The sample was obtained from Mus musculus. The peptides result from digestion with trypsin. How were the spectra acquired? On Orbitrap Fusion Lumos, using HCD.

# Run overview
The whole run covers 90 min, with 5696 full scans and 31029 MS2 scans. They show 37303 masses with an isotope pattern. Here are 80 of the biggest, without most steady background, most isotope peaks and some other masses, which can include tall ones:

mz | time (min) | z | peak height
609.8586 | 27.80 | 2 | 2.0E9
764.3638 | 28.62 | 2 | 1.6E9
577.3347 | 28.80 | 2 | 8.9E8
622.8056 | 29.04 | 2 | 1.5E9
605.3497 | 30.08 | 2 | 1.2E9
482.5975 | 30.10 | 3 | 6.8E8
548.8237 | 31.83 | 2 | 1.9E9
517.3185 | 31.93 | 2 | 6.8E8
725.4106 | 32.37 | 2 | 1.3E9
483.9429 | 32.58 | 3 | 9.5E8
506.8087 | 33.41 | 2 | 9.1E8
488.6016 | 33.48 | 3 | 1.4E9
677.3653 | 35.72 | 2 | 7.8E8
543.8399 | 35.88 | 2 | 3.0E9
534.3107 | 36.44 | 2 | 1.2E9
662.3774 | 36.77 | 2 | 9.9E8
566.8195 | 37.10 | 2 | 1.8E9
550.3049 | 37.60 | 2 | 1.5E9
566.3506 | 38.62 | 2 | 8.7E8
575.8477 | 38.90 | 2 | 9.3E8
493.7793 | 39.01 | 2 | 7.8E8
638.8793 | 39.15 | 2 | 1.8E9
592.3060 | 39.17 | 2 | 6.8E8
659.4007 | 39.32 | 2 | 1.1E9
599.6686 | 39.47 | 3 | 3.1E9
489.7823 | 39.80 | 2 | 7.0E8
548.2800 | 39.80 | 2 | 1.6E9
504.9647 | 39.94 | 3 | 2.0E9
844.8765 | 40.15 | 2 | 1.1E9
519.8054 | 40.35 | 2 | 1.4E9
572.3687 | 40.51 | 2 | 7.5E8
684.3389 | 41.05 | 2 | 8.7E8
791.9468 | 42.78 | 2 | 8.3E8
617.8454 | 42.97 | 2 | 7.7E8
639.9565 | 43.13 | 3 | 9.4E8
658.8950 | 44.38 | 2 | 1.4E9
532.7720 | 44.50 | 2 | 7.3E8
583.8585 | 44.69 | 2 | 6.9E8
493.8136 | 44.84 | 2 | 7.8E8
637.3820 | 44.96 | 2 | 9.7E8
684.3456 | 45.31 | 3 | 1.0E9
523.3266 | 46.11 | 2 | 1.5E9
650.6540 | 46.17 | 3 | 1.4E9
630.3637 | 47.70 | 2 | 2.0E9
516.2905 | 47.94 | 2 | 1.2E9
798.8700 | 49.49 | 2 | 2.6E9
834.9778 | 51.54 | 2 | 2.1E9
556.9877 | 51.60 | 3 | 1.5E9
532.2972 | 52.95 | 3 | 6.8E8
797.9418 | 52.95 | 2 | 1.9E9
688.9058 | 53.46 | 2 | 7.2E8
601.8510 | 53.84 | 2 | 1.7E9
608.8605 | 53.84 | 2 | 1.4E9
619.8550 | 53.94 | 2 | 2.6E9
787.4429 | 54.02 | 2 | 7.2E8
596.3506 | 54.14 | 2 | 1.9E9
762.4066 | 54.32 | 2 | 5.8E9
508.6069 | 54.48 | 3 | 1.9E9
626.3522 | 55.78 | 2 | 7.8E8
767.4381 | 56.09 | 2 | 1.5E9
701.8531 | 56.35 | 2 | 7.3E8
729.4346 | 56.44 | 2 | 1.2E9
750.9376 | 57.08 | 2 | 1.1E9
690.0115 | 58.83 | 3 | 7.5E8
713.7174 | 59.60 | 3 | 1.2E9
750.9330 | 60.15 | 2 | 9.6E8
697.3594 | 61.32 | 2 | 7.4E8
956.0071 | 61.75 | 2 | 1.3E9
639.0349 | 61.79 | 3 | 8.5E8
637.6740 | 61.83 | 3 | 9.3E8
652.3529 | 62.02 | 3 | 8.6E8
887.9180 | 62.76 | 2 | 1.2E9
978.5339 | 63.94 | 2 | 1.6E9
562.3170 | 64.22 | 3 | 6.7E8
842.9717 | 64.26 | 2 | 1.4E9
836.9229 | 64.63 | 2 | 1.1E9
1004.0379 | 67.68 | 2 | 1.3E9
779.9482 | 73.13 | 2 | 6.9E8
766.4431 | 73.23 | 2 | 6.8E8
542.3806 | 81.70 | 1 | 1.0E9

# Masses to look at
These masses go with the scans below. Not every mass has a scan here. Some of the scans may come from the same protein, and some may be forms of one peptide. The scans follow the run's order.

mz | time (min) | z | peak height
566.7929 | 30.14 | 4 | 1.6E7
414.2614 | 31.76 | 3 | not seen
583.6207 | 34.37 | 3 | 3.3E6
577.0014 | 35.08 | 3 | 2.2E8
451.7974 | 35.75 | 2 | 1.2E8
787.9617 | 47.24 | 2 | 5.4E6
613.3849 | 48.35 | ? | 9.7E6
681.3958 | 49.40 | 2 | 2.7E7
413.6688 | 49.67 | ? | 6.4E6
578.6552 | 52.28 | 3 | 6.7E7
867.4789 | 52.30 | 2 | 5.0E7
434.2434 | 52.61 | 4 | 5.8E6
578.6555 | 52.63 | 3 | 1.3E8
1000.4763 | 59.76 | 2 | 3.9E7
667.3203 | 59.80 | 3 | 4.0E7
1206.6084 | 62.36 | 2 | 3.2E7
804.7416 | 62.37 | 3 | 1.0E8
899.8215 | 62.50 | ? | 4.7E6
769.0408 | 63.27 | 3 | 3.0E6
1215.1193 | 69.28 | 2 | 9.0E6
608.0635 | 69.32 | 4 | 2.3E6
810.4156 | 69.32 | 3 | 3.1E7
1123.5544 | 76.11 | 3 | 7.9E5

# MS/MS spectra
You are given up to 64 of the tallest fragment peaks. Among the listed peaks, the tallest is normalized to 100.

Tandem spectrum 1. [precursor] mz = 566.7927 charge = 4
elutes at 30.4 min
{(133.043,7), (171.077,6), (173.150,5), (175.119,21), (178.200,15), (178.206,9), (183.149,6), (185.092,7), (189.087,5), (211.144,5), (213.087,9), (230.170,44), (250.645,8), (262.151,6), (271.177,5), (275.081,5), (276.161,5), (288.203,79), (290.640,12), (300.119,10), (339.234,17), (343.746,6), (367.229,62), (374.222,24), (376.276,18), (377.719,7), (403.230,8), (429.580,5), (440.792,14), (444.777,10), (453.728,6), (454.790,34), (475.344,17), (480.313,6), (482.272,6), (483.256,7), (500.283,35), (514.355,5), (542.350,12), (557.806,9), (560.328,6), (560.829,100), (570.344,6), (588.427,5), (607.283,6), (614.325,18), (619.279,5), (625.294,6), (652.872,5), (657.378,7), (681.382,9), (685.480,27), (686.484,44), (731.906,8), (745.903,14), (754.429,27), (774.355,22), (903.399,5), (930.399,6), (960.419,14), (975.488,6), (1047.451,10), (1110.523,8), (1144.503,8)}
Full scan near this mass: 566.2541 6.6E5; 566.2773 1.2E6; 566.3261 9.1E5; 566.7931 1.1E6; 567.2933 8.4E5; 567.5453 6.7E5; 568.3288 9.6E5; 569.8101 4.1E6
Peak labels: 175.119 y1 +R, 288.203 y2 +L, 403.230 y3 +D, 500.283 y4 +P, 250.645 y4++, 614.325 y5 +N, 774.355 y6 +C[+57.0215], 903.399 y7 +E, 960.419 y8 +G, 1047.451 y9 +S, 1144.503 y10 +P, 367.229 b1 +[+229.1629]-H, 276.161 b3++ +PS, 454.790 b4++ +K[+229.1629], 560.829 b6++ +PD, 374.222 b6+++, 652.872 b8++ +PS, 681.382 b9++ +G, 745.903 b10++ +E, 271.177 y2-NH3, 482.272 y4-H2O, 483.256 y4-NH3, 339.234 a1, 185.092 int(PS), 213.087 int(PD), 275.081 int(C[+57.0215]N), 300.119 int(DPS), 542.350 int(PSK[+229.1629]), 570.344 int(K[+229.1629]PD), 657.378 int(SK[+229.1629]PD), 754.429 int(PSK[+229.1629]PD), 133.043 immonium C(cam), 230.170 whole tag
Candidate: [+229.1629]-HPSK[+229.1629]PDPSGEC[+57.0215]NPDLR
P(correct): 0.99

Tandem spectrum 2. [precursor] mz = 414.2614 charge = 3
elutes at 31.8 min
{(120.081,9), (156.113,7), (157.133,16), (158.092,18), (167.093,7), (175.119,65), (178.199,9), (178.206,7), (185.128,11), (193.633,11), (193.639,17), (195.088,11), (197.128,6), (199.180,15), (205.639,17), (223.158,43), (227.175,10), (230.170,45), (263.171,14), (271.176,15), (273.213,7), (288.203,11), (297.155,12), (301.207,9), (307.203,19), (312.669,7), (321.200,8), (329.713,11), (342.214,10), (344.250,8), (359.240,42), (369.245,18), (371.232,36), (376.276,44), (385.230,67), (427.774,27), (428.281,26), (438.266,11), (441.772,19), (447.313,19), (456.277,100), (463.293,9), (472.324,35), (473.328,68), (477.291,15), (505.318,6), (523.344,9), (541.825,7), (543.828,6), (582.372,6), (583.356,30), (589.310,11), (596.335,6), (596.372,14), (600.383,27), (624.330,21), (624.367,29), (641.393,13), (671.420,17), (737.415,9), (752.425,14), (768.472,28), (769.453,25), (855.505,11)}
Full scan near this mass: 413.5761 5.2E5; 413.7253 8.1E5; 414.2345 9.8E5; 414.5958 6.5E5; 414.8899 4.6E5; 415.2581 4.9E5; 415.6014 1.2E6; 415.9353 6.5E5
Peak labels: 175.119 y1 +R, 288.203 y2 +L, 359.240 y3 +A, 472.324 y4 +I, 600.383 y5 +Q, 671.420 y6 +A, 768.472 y7 +P, 855.505 y8 +S, 193.639 b1++ +[+229.1629]-R, 641.393 b4 +SPA, 321.200 b4++, 769.453 b5 +Q, 385.230 b5++, 441.772 b6++ +I, 477.291 b7++ +A, 158.092 y1-NH3, 271.176 y2-NH3, 342.214 y3-NH3, 583.356 y5-NH3, 456.277 b2-NH3, 624.367 b4-NH3, 752.425 b5-NH3, 157.133 int(IA-CO), 185.128 int(IA), 297.155 int(PAQ), 230.170 whole tag
Candidate: [+229.1629]-RSPAQIALR
P(correct): 0.99

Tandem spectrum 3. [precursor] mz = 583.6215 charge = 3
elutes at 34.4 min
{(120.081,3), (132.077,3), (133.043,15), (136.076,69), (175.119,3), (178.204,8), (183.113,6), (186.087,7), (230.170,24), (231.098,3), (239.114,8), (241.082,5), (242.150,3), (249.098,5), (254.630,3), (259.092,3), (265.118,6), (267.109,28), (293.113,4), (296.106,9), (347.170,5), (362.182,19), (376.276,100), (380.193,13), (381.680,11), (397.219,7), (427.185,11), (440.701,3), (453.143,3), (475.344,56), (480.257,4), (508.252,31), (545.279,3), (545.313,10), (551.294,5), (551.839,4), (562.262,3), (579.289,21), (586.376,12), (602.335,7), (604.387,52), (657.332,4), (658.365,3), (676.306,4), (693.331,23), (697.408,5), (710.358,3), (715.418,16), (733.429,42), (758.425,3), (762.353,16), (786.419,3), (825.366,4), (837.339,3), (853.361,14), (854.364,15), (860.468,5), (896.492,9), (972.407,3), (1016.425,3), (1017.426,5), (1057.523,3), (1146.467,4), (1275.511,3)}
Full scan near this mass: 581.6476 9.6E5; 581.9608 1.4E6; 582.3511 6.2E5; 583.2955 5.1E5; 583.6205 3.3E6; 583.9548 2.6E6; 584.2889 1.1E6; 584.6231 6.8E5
Peak labels: 376.276 y1 +K[+229.1629], 475.344 y2 +V, 604.387 y3 +E, 733.429 y4 +E, 896.492 y5 +Y, 267.109 b2 +HE, 380.193 b3 +L, 508.252 b4 +Q, 254.630 b4++, 579.289 b5 +A, 693.331 b6 +N, 347.170 b6++, 853.361 b7 +C[+57.0215], 427.185 b7++, 1016.425 b8 +Y, 586.376 y3-H2O, 715.418 y4-H2O, 249.098 b2-H2O, 362.182 b3-H2O, 562.262 b5-NH3, 676.306 b6-NH3, 239.114 a2, 480.257 a4, 551.294 a5, 825.366 a7, 186.087 int(AN), 231.098 int(EE-CO), 241.082 int(EE-H2O), 242.150 int(LQ), 259.092 int(EE), 265.118 int(YE-CO), 293.113 int(YE), 453.143 int(C[+57.0215]YE), 133.043 immonium C(cam), 136.076 immonium Y, 230.170 whole tag, 854.364 b7 M+1
Candidate: HELQANC[+57.0215]YEEVK[+229.1629]
P(correct): 0.99

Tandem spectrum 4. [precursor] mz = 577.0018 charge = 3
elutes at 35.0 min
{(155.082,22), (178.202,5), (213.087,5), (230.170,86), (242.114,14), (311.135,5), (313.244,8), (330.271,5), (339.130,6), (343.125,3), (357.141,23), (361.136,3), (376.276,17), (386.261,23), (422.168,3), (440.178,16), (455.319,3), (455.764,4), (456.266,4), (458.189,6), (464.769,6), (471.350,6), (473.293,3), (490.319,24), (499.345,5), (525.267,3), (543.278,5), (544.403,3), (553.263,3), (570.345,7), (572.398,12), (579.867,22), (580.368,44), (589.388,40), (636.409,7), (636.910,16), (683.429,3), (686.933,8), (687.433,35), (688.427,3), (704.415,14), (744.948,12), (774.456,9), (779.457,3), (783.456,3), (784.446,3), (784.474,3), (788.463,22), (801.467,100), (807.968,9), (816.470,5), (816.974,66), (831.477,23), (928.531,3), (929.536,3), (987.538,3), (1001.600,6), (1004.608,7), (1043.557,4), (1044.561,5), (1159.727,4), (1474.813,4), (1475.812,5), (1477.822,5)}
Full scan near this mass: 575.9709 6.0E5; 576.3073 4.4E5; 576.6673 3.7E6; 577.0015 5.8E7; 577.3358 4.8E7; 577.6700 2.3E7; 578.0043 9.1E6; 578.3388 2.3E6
Peak labels: none
Candidate: unknown

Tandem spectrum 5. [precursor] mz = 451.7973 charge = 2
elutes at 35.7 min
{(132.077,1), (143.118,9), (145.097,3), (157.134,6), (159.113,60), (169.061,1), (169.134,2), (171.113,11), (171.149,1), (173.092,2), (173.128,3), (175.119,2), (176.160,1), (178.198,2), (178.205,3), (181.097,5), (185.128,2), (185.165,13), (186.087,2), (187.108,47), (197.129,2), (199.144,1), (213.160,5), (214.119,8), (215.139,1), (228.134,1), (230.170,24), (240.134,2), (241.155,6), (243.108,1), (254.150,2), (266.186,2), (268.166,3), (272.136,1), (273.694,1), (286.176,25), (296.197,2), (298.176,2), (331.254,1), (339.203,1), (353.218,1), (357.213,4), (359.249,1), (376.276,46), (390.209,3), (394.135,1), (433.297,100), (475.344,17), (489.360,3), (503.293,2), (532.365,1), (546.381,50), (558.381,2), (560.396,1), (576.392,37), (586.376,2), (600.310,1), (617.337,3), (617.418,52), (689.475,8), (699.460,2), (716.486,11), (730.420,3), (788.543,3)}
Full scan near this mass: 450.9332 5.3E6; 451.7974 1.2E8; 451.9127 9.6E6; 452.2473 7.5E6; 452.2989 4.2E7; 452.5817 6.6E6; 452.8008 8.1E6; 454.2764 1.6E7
Peak labels: 376.276 y1 +K[+229.1629], 433.297 y2 +G, 546.381 y3 +L, 617.418 y4 +A, 716.486 y5 +V, 187.108 b2 +SV, 286.176 b3 +V, 357.213 b4 +A, 359.249 y1-NH3, 699.460 y5-NH3, 268.166 b3-H2O, 339.203 b4-H2O, 159.113 a2, 143.118 int(VA-CO), 157.134 int(AL-CO), 171.113 int(VA), 171.149 int(VV-CO), 185.128 int(AL), 199.144 int(VV), 230.170 whole tag
Candidate: SVVALGK[+229.1629]
P(correct): 0.95

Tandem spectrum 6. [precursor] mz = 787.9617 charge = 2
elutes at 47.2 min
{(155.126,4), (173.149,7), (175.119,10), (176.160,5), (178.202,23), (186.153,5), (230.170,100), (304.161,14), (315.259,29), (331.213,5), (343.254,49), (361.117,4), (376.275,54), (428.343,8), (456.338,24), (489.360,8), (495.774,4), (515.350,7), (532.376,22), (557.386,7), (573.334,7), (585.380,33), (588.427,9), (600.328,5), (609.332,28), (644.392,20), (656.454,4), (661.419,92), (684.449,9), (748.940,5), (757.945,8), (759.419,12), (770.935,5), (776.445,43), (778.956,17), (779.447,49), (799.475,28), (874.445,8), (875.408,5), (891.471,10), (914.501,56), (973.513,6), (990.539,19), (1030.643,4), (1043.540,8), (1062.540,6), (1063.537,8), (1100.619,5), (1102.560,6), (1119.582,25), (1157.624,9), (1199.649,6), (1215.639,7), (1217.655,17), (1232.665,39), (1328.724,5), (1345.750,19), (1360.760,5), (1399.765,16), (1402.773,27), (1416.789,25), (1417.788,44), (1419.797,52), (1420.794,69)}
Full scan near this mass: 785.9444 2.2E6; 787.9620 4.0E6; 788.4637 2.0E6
Peak labels: 376.275 y1 +K[+229.1629], 532.376 y2 +R, 661.419 y3 +E, 776.445 y4 +D, 891.471 y5 +D, 990.539 y6 +V, 495.774 y6++, 1119.582 y7 +E, 1232.665 y8 +I, 343.254 b1 +[+229.1629]-L, 456.338 b2 +I, 585.380 b3 +E, 684.449 b4 +V, 799.475 b5 +D, 914.501 b6 +D, 1043.540 b7 +E, 1199.649 b8 +R, 600.328 b8++, 515.350 y2-NH3, 644.392 y3-NH3, 759.419 y4-NH3, 874.445 y5-NH3, 973.513 y6-NH3, 1102.560 y7-NH3, 1215.639 y8-NH3, 315.259 a1, 428.343 a2, 557.386 a3, 656.454 a4, 778.956 prec-H2O++, 779.447 prec-NH3++, 230.170 whole tag
Candidate: [+229.1629]-LIEVDDERK[+229.1629]
P(correct): 0.99

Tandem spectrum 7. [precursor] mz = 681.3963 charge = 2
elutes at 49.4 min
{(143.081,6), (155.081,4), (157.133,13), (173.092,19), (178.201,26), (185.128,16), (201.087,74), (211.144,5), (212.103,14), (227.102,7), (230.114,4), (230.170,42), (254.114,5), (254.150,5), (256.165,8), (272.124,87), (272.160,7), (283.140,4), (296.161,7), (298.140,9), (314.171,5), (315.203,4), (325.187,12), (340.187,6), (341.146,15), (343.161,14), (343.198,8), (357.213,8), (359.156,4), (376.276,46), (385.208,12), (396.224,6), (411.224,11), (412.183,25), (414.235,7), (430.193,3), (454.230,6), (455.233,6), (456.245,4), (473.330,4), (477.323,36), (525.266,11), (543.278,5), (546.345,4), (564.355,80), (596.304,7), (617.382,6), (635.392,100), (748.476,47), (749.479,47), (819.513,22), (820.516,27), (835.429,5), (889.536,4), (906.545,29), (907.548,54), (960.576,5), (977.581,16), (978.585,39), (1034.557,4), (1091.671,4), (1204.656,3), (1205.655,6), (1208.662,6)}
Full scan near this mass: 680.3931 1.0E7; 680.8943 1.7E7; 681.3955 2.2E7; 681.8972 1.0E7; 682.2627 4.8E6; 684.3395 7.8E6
Peak labels: 376.276 y1 +K[+229.1629], 477.323 y2 +T, 564.355 y3 +S, 635.392 y4 +A, 748.476 y5 +I, 819.513 y6 +A, 906.545 y7 +S, 977.581 y8 +A, 201.087 b2 +AE, 272.124 b3 +A, 385.208 b4 +L, 456.245 b5 +A, 543.278 b6 +S, 546.345 y3-H2O, 617.382 y4-H2O, 254.114 b3-H2O, 525.266 b6-H2O, 596.304 b7-H2O, 173.092 a2, 357.213 a4, 157.133 int(AL-CO), 185.128 int(AL), 212.103 int(ASA-H2O), 230.114 int(ASA), 254.150 int(LAS-H2O), 256.165 int(ALA), 272.160 int(LAS), 296.161 int(EAL-H2O), 314.171 int(EAL), 343.198 int(ALAS), 230.170 whole tag
Candidate: AEALASAIASTK[+229.1629]
P(correct): 0.99

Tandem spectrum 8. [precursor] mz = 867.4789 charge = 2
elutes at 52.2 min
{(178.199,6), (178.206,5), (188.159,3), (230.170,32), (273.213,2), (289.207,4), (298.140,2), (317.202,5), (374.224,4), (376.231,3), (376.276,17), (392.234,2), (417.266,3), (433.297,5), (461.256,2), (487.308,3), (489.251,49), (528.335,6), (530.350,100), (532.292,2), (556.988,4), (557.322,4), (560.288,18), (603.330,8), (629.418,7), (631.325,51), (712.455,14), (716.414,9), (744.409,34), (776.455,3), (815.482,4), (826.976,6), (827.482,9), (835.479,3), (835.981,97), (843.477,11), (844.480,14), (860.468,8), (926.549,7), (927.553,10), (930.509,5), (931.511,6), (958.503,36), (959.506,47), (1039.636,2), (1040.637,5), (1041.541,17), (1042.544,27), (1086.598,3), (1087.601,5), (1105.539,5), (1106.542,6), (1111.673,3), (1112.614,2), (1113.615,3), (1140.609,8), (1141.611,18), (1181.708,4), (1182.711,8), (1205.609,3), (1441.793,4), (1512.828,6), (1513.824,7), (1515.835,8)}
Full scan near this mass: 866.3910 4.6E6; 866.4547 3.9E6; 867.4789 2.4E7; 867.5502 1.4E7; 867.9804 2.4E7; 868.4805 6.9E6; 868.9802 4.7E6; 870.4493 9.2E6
Peak labels: 376.276 y1 +K[+229.1629], 433.297 y2 +G, 530.350 y3 +P, 629.418 y4 +V, 776.455 y5 +M[+15.9949], 317.202 b1 +[+229.1629]-S, 374.224 b2 +G, 489.251 b3 +D, 560.288 b4 +A, 631.325 b5 +A, 744.409 b6 +I, 843.477 b7 +V, 958.503 b8 +D, 1105.539 b9 +M[+15.9949], 712.455 y5-CH4SO, 827.482 y6-CH4SO, 926.549 y7-CH4SO, 1039.636 y8-CH4SO, 1086.598 y8-NH3, 1181.708 y10-CH4SO, 1041.541 b9-CH4SO, 1140.609 b10-CH4SO, 289.207 a1, 461.256 a3, 532.292 a4, 603.330 a5, 716.414 a6, 815.482 a7, 930.509 a8, 835.479 prec-CH4SO++, 230.170 whole tag, 1106.542 b9 M+1
Candidate: [+229.1629]-SGDAAIVDM[+15.9949]VPGK[+229.1629]
P(correct): 0.99

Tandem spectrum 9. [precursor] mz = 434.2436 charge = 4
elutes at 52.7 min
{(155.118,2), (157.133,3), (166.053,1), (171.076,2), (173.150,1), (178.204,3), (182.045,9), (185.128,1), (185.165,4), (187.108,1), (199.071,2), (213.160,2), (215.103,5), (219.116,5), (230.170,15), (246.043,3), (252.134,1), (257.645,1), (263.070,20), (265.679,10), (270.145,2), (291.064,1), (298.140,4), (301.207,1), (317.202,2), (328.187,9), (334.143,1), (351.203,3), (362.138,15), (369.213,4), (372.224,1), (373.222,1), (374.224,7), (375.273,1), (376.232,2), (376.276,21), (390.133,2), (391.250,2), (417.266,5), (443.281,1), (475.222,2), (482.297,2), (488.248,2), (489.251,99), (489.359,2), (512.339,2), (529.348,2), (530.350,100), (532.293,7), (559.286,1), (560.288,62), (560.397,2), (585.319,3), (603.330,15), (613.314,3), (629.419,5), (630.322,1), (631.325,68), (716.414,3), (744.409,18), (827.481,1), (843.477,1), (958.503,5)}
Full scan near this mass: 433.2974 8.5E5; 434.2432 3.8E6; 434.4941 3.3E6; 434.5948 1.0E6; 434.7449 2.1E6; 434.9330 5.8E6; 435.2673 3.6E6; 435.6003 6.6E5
Same neutral mass as scan 8, at another charge and at about the same time. The peaks in common include that scan's b4, b5, b6, b7, b8, y1, y3 and y4.
Peak labels: 376.276 y1 +K[+229.1629], 530.350 y3 +PG, 265.679 y3++, 629.419 y4 +V, 317.202 b1 +[+229.1629]-S, 374.224 b2 +G, 489.251 b3 +D, 560.288 b4 +A, 631.325 b5 +A, 744.409 b6 +I, 843.477 b7 +V, 958.503 b8 +D, 512.339 y3-H2O, 827.481 y6-CH4SO, 613.314 b5-H2O, 532.293 a4, 603.330 a5, 716.414 a6, 157.133 int(AI-CO), 185.128 int(AI), 185.165 int(IV-CO), 187.108 int(VD-CO), 213.160 int(IV), 215.103 int(VD), 263.070 int(DM[+15.9949]), 328.187 int(IVD), 362.138 int(VDM[+15.9949]), 475.222 int(IVDM[+15.9949]), 230.170 whole tag
Candidate: [+229.1629]-SGDAAIVDM[+15.9949]VPGK[+229.1629]
P(correct): 0.99

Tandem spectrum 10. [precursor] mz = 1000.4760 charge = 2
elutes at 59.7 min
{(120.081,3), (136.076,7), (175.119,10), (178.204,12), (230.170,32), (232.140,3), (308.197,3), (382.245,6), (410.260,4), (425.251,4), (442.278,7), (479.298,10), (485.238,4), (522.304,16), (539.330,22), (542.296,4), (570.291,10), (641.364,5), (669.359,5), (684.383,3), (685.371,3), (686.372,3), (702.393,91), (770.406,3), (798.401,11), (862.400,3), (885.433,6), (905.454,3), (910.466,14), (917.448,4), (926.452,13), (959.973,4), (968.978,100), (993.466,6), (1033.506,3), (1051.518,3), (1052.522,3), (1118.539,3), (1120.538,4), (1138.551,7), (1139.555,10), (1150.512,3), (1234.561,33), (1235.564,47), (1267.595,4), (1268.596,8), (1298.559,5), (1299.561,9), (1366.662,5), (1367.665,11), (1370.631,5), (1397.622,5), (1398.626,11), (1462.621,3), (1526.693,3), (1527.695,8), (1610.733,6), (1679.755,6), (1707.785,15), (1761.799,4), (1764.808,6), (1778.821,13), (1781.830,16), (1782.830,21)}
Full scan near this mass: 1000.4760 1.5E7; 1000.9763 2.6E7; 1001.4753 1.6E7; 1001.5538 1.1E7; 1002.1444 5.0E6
Peak labels: 175.119 y1 +R, 232.140 y2 +G, 442.278 y4 +PL, 539.330 y5 +P, 702.393 y6 +Y, 1051.518 y9 +FSD, 1138.551 y10 +S, 1267.595 y11 +E, 1366.662 y12 +V, 1526.693 y13 +C[+57.0215], 862.400 b5, 1298.559 b9, 425.251 y4-NH3, 522.304 y5-NH3, 685.371 y6-NH3, 1033.506 y9-H2O, 1120.538 y10-H2O, 410.260 b2-CH4SO, 570.291 b3-CH4SO, 669.359 b4-CH4SO, 798.401 b5-CH4SO, 885.433 b6-CH4SO, 1234.561 b9-CH4SO, 1397.622 b10-CH4SO, 308.197 int(PPL), 120.081 immonium F, 136.076 immonium Y, 230.170 whole tag, 1052.522 y9 M+1, 1235.564 b9-CH4SO M+1
Candidate: [+229.1629]-PM[+15.9949]C[+57.0215]VESFSDYPPLGR
P(correct): 0.98

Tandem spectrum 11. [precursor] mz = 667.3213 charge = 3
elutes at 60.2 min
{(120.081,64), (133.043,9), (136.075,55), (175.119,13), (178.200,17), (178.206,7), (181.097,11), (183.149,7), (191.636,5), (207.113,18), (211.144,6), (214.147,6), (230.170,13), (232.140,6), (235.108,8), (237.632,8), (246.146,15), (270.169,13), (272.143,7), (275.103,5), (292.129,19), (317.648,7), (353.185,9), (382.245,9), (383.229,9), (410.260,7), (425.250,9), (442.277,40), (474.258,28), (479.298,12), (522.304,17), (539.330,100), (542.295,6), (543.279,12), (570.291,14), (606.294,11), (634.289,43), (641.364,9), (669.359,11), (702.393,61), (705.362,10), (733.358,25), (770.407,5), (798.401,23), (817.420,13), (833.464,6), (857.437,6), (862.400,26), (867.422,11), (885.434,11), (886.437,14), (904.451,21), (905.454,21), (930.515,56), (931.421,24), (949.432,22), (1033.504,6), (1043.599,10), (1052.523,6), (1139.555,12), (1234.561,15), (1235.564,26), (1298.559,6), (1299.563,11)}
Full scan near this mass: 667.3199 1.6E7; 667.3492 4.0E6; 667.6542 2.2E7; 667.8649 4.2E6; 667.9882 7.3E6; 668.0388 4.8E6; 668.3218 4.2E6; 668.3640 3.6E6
The same neutral mass as scan 10, in a different charge state and at about the same time. Shared peaks include scan 10's b5, b9, y1, y2, y4, y5 and y6.
Peak labels: 175.119 y1 +R, 232.140 y2 +G, 442.277 y4 +PL, 539.330 y5 +P, 270.169 y5++, 702.393 y6 +Y, 817.420 y7 +D, 904.451 y8 +S, 474.258 b2 +[+229.1629]-PM[+15.9949], 634.289 b3 +C[+57.0215], 733.358 b4 +V, 862.400 b5 +E, 949.432 b6 +S, 1298.559 b9 +FSD, 425.250 y4-NH3, 522.304 y5-NH3, 886.437 y8-H2O, 1033.504 y9-H2O, 410.260 b2-CH4SO, 570.291 b3-CH4SO, 669.359 b4-CH4SO, 798.401 b5-CH4SO, 885.434 b6-CH4SO, 931.421 b6-H2O, 1234.561 b9-CH4SO, 606.294 a3, 705.362 a4, 183.149 int(PL-CO), 207.113 int(SF-CO), 211.144 int(PL), 235.108 int(SF), 120.081 immonium F, 133.043 immonium C(cam), 136.075 immonium Y, 230.170 whole tag, 905.454 y8 M+1
Candidate: [+229.1629]-PM[+15.9949]C[+57.0215]VESFSDYPPLGR
P(correct): 0.95

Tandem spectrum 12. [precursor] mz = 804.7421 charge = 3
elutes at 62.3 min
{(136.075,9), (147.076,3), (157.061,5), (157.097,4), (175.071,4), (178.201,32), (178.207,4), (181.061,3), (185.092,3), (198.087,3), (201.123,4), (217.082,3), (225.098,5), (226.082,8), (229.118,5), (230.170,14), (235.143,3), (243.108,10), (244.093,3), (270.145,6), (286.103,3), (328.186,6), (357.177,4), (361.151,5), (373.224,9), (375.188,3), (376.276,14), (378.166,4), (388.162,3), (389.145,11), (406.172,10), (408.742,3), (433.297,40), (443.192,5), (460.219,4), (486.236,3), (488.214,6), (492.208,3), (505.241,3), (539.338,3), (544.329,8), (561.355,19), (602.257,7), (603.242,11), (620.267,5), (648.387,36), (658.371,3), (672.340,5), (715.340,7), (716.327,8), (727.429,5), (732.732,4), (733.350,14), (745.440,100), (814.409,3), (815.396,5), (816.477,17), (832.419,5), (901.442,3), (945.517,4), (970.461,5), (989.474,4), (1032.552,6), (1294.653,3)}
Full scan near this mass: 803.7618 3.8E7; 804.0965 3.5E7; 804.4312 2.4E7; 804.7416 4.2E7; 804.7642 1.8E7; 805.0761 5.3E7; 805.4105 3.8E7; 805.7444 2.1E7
Peak labels: 376.276 y1 +K[+229.1629], 433.297 y2 +G, 561.355 y3 +Q, 648.387 y4 +S, 745.440 y5 +P, 373.224 y5++, 816.477 y6 +A, 408.742 y6++, 945.517 y7 +E, 1032.552 y8 +S, 243.108 b2 +QN, 406.172 b3 +Y, 505.241 b4 +V, 620.267 b5 +D, 733.350 b6 +L, 832.419 b7 +V, 544.329 y3-NH3, 727.429 y5-H2O, 225.098 b2-H2O, 226.082 b2-NH3, 388.162 b3-H2O, 389.145 b3-NH3, 488.214 b4-NH3, 602.257 b5-H2O, 603.242 b5-NH3, 715.340 b6-H2O, 716.327 b6-NH3, 814.409 b7-H2O, 815.396 b7-NH3, 901.442 b8-H2O, 147.076 int(SS-CO), 157.061 int(SS-H2O), 157.097 int(PS-CO), 175.071 int(SS), 185.092 int(PS), 201.123 int(SL), 217.082 int(SE), 229.118 int(DL), 328.186 int(VDL), 375.188 int(SSLS), 378.166 int(YVD), 492.208 int(NYVD), 136.075 immonium Y, 230.170 whole tag
Candidate: QNYVDLVSSLSSSSEAPSQGK[+229.1629]
P(correct): 0.99

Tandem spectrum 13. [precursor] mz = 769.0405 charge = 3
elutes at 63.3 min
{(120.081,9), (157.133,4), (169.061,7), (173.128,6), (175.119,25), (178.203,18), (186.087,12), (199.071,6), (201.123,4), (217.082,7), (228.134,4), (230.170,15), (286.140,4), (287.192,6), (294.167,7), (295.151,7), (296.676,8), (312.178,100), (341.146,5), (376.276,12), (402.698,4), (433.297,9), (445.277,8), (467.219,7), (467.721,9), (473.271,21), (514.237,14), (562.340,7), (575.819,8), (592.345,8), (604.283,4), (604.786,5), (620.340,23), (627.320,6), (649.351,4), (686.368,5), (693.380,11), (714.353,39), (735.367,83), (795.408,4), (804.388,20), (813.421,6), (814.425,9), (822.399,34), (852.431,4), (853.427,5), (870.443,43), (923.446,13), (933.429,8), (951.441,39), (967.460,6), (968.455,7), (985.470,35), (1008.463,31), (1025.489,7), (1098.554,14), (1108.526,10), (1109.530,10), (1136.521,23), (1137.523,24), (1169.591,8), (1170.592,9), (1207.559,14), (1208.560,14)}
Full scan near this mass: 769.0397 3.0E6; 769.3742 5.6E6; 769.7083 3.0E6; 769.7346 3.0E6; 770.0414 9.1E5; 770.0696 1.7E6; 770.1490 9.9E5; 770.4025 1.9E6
Peak labels: 175.119 y1 +R, 312.178 y2 +H, 514.237 y4 +SD, 627.320 y5 +I, 714.353 y6 +S, 813.421 y7 +V, 870.443 y8 +G, 985.470 y9 +D, 1098.554 y10 +L, 1169.591 y11 +A, 287.192 b1 +[+229.1629]-G, 473.271 b2 +W, 620.340 b3 +F, 735.367 b4 +D, 822.399 b5 +S, 951.441 b6 +E, 1008.463 b7 +G, 1136.521 b8 +Q, 1207.559 b9 +A, 294.167 y2-H2O, 295.151 y2-NH3, 795.408 y7-H2O, 852.431 y8-H2O, 967.460 y9-H2O, 804.388 b5-H2O, 933.429 b6-H2O, 445.277 a2, 592.345 a3, 923.446 a6, 1108.526 a8, 173.128 int(SI-CO), 186.087 int(GQ), 199.071 int(SE-H2O), 201.123 int(SI), 217.082 int(SE), 286.140 int(LDG), 120.081 immonium F, 230.170 whole tag, 1109.530 a8 M+1, 1137.523 b8 M+1, 1170.592 y11 M+1, 1208.560 b9 M+1
Candidate: [+229.1629]-GWFDSEGQALDGVSISDHR
P(correct): 0.99

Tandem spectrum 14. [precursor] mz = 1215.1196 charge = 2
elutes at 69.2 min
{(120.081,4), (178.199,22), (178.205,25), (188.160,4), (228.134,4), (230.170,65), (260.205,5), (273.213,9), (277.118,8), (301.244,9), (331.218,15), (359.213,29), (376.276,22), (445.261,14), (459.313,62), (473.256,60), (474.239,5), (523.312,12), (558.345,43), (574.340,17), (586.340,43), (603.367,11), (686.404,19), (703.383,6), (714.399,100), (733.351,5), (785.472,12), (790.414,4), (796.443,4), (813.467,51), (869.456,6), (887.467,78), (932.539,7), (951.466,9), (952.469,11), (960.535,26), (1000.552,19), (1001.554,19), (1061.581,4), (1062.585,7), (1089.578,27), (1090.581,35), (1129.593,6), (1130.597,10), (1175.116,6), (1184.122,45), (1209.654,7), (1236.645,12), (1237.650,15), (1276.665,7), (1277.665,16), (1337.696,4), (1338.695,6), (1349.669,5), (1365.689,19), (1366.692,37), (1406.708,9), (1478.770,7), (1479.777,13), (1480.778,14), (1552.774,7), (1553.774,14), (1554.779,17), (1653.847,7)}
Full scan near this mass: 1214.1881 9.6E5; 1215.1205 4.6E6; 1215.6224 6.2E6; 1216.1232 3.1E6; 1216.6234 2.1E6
Peak labels: 376.276 y1 +K[+229.1629], 523.312 y2 +M[+15.9949], 951.466 y6, 359.213 b1 +[+229.1629]-E, 473.256 b2 +N, 586.340 b3 +I, 714.399 b4 +Q, 813.467 b5 +V, 960.535 b6 +F, 1089.578 b7 +E, 1236.645 b8 +F, 1365.689 b9 +E, 1478.770 b10 +L, 459.313 y2-CH4SO, 574.340 y3-CH4SO, 703.383 y4-CH4SO, 790.414 y5-CH4SO, 887.467 y6-CH4SO, 1000.552 y7-CH4SO, 1129.593 y8-CH4SO, 1276.665 y9-CH4SO, 1552.774 y11-CH4SO, 796.443 b5-NH3, 331.218 a1, 445.261 a2, 558.345 a3, 686.404 a4, 785.472 a5, 932.539 a6, 1061.581 a7, 1337.696 a9, 228.134 int(NI), 277.118 int(FE), 120.081 immonium F, 230.170 whole tag, 1001.554 y7-CH4SO M+1, 1090.581 b7 M+1, 1237.650 b8 M+1, 1338.695 a9 M+1, 1479.777 b10 M+1, 1480.778 b10 M+2
Candidate: [+229.1629]-ENIQVFEFELPSEDM[+15.9949]K[+229.1629]
P(correct): 0.99

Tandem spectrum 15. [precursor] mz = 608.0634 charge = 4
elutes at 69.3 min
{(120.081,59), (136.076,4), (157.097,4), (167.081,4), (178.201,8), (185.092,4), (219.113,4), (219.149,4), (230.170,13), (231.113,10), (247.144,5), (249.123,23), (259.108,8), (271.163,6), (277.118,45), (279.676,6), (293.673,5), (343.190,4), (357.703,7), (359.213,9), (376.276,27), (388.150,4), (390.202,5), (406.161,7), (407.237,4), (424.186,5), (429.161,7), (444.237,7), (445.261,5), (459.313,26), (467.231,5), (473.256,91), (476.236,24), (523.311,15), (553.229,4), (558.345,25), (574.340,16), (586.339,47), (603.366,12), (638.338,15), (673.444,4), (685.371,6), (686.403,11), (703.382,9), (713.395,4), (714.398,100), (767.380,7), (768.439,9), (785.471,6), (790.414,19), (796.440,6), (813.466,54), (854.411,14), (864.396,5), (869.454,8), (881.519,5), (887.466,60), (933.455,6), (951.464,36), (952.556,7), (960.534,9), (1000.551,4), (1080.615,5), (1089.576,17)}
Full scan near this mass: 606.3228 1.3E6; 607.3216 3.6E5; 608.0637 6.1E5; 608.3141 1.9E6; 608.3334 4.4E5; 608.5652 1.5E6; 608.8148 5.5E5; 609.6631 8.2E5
The same neutral mass as scan 14, at another charge and at about the same time. The peaks in common include scan 14's b3, b4, b5, b6, b7, y1, y2 and y6.
Peak labels: 376.276 y1 +K[+229.1629], 523.311 y2 +M[+15.9949], 638.338 y3 +D, 767.380 y4 +E, 854.411 y5 +S, 951.464 y6 +P, 476.236 y6++, 359.213 b1 +[+229.1629]-E, 473.256 b2 +N, 586.339 b3 +I, 714.398 b4 +Q, 813.466 b5 +V, 960.534 b6 +F, 1089.576 b7 +E, 459.313 y2-CH4SO, 574.340 y3-CH4SO, 703.382 y4-CH4SO, 790.414 y5-CH4SO, 887.466 y6-CH4SO, 933.455 y6-H2O, 444.237 y6-CH4SO++, 467.231 y6-H2O++, 1000.551 y7-CH4SO, 796.440 b5-NH3, 445.261 a2, 558.345 a3, 686.403 a4, 785.471 a5, 157.097 int(PS-CO), 167.081 int(PS-H2O), 185.092 int(PS), 219.149 int(VF-CO), 247.144 int(VF), 249.123 int(FE-CO), 259.108 int(FE-H2O), 277.118 int(FE), 388.150 int(EFE-H2O), 390.202 int(FEL), 406.161 int(EFE), 424.186 int(FEF), 429.161 int(PSED), 553.229 int(FEFE), 120.081 immonium F, 230.170 whole tag
Candidate: [+229.1629]-ENIQVFEFELPSEDM[+15.9949]K[+229.1629]
P(correct): 0.99

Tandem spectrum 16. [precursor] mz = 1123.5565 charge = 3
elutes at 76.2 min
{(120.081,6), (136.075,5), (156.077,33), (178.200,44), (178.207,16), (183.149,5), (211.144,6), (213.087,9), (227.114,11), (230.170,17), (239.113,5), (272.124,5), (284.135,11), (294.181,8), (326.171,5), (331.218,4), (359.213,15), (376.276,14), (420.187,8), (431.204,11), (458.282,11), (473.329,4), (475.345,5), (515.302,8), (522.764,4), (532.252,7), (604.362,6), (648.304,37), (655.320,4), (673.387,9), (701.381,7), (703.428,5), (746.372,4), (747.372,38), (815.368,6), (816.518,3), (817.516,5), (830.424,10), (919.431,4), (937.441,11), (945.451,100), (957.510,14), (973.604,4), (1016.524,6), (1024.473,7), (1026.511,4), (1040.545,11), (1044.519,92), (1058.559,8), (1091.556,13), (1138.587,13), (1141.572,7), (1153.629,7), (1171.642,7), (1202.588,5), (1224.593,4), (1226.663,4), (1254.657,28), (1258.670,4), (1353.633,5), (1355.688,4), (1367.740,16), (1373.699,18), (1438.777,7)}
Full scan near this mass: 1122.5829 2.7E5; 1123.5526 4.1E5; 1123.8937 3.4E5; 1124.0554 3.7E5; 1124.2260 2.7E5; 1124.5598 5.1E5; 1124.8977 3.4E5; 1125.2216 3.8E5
Peak labels: 420.187 y3 +HTY, 937.441 y8, 1024.473 y9 +S, 1224.593 y11 +TV, 1353.633 y12 +E, 648.304 b4, 747.372 b5 +V, 957.510 b7 +PL, 1058.559 b8 +T, 1171.642 b9 +I, 1258.670 b10 +S, 1373.699 b11 +D, 919.431 y8-H2O, 1040.545 b8-H2O, 1153.629 b9-H2O, 1355.688 b11-H2O, 326.171 int(PDL), 655.320 int(PGYSIH), 120.081 immonium F, 136.075 immonium Y, 230.170 whole tag
Candidate: [+229.1629]-SSEDVPLTISDPDLGFLETVSPGYSIHTY
P(correct): 0.90

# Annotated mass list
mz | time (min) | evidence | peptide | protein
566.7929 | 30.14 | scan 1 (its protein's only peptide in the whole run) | [+229.1629]-HPSK[+229.1629]PDPSGEC[+57.0215]NPDLR | Rbbp4 (rests on one peptide)
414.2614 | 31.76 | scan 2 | [+229.1629]-RSPAQIALR | Akr1c19
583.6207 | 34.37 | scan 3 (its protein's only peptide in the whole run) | HELQANC[+57.0215]YEEVK[+229.1629] | Cfl1 (rests on one peptide)
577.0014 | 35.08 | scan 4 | unlabelled | -
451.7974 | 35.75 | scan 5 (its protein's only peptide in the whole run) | SVVALGK[+229.1629] | Echdc3 (rests on one peptide)
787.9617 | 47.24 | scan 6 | [+229.1629]-LIEVDDERK[+229.1629] | Rps6
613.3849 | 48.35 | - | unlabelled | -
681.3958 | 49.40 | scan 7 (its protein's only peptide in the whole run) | AEALASAIASTK[+229.1629] | Armc1 (rests on one peptide)
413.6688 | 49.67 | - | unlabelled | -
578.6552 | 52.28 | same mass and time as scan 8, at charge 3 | [+229.1629]-SGDAAIVDM[+15.9949]VPGK[+229.1629] | Eef1a1
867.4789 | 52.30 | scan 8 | [+229.1629]-SGDAAIVDM[+15.9949]VPGK[+229.1629] | Eef1a1
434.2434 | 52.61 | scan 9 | [+229.1629]-SGDAAIVDM[+15.9949]VPGK[+229.1629] | Eef1a1
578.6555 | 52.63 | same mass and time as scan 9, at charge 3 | [+229.1629]-SGDAAIVDM[+15.9949]VPGK[+229.1629] | Eef1a1
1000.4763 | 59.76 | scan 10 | [+229.1629]-PM[+15.9949]C[+57.0215]VESFSDYPPLGR | Eef1a1
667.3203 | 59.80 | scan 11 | [+229.1629]-PM[+15.9949]C[+57.0215]VESFSDYPPLGR | Eef1a1
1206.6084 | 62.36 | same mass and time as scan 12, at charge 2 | QNYVDLVSSLSSSSEAPSQGK[+229.1629] | Eci2
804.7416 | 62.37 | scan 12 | QNYVDLVSSLSSSSEAPSQGK[+229.1629] | Eci2
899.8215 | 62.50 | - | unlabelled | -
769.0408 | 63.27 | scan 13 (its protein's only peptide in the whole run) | [+229.1629]-GWFDSEGQALDGVSISDHR | Rpa1 (rests on one peptide)
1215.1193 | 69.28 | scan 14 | [+229.1629]-ENIQVFEFELPSEDM[+15.9949]K[+229.1629] | Akr1c19
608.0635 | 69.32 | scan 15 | [+229.1629]-ENIQVFEFELPSEDM[+15.9949]K[+229.1629] | Akr1c19
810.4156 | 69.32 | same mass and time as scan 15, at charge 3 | [+229.1629]-ENIQVFEFELPSEDM[+15.9949]K[+229.1629] | Akr1c19
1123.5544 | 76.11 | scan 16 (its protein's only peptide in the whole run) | [+229.1629]-SSEDVPLTISDPDLGFLETVSPGYSIHTY | Gba1 (rests on one peptide)

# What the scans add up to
- Scans 2, 14 and 15: 2 peptides of Aldo-keto reductase family 1, member C19 (Akr1c19, G3X9Y6). These scans cover residues 250-258 and 279-294 of its 323 residues.
- Scans 8, 9, 10 and 11: 2 peptides of Elongation factor 1-alpha 1 (Eef1a1, P10126). These scans cover residues 396-423 of its 462 residues.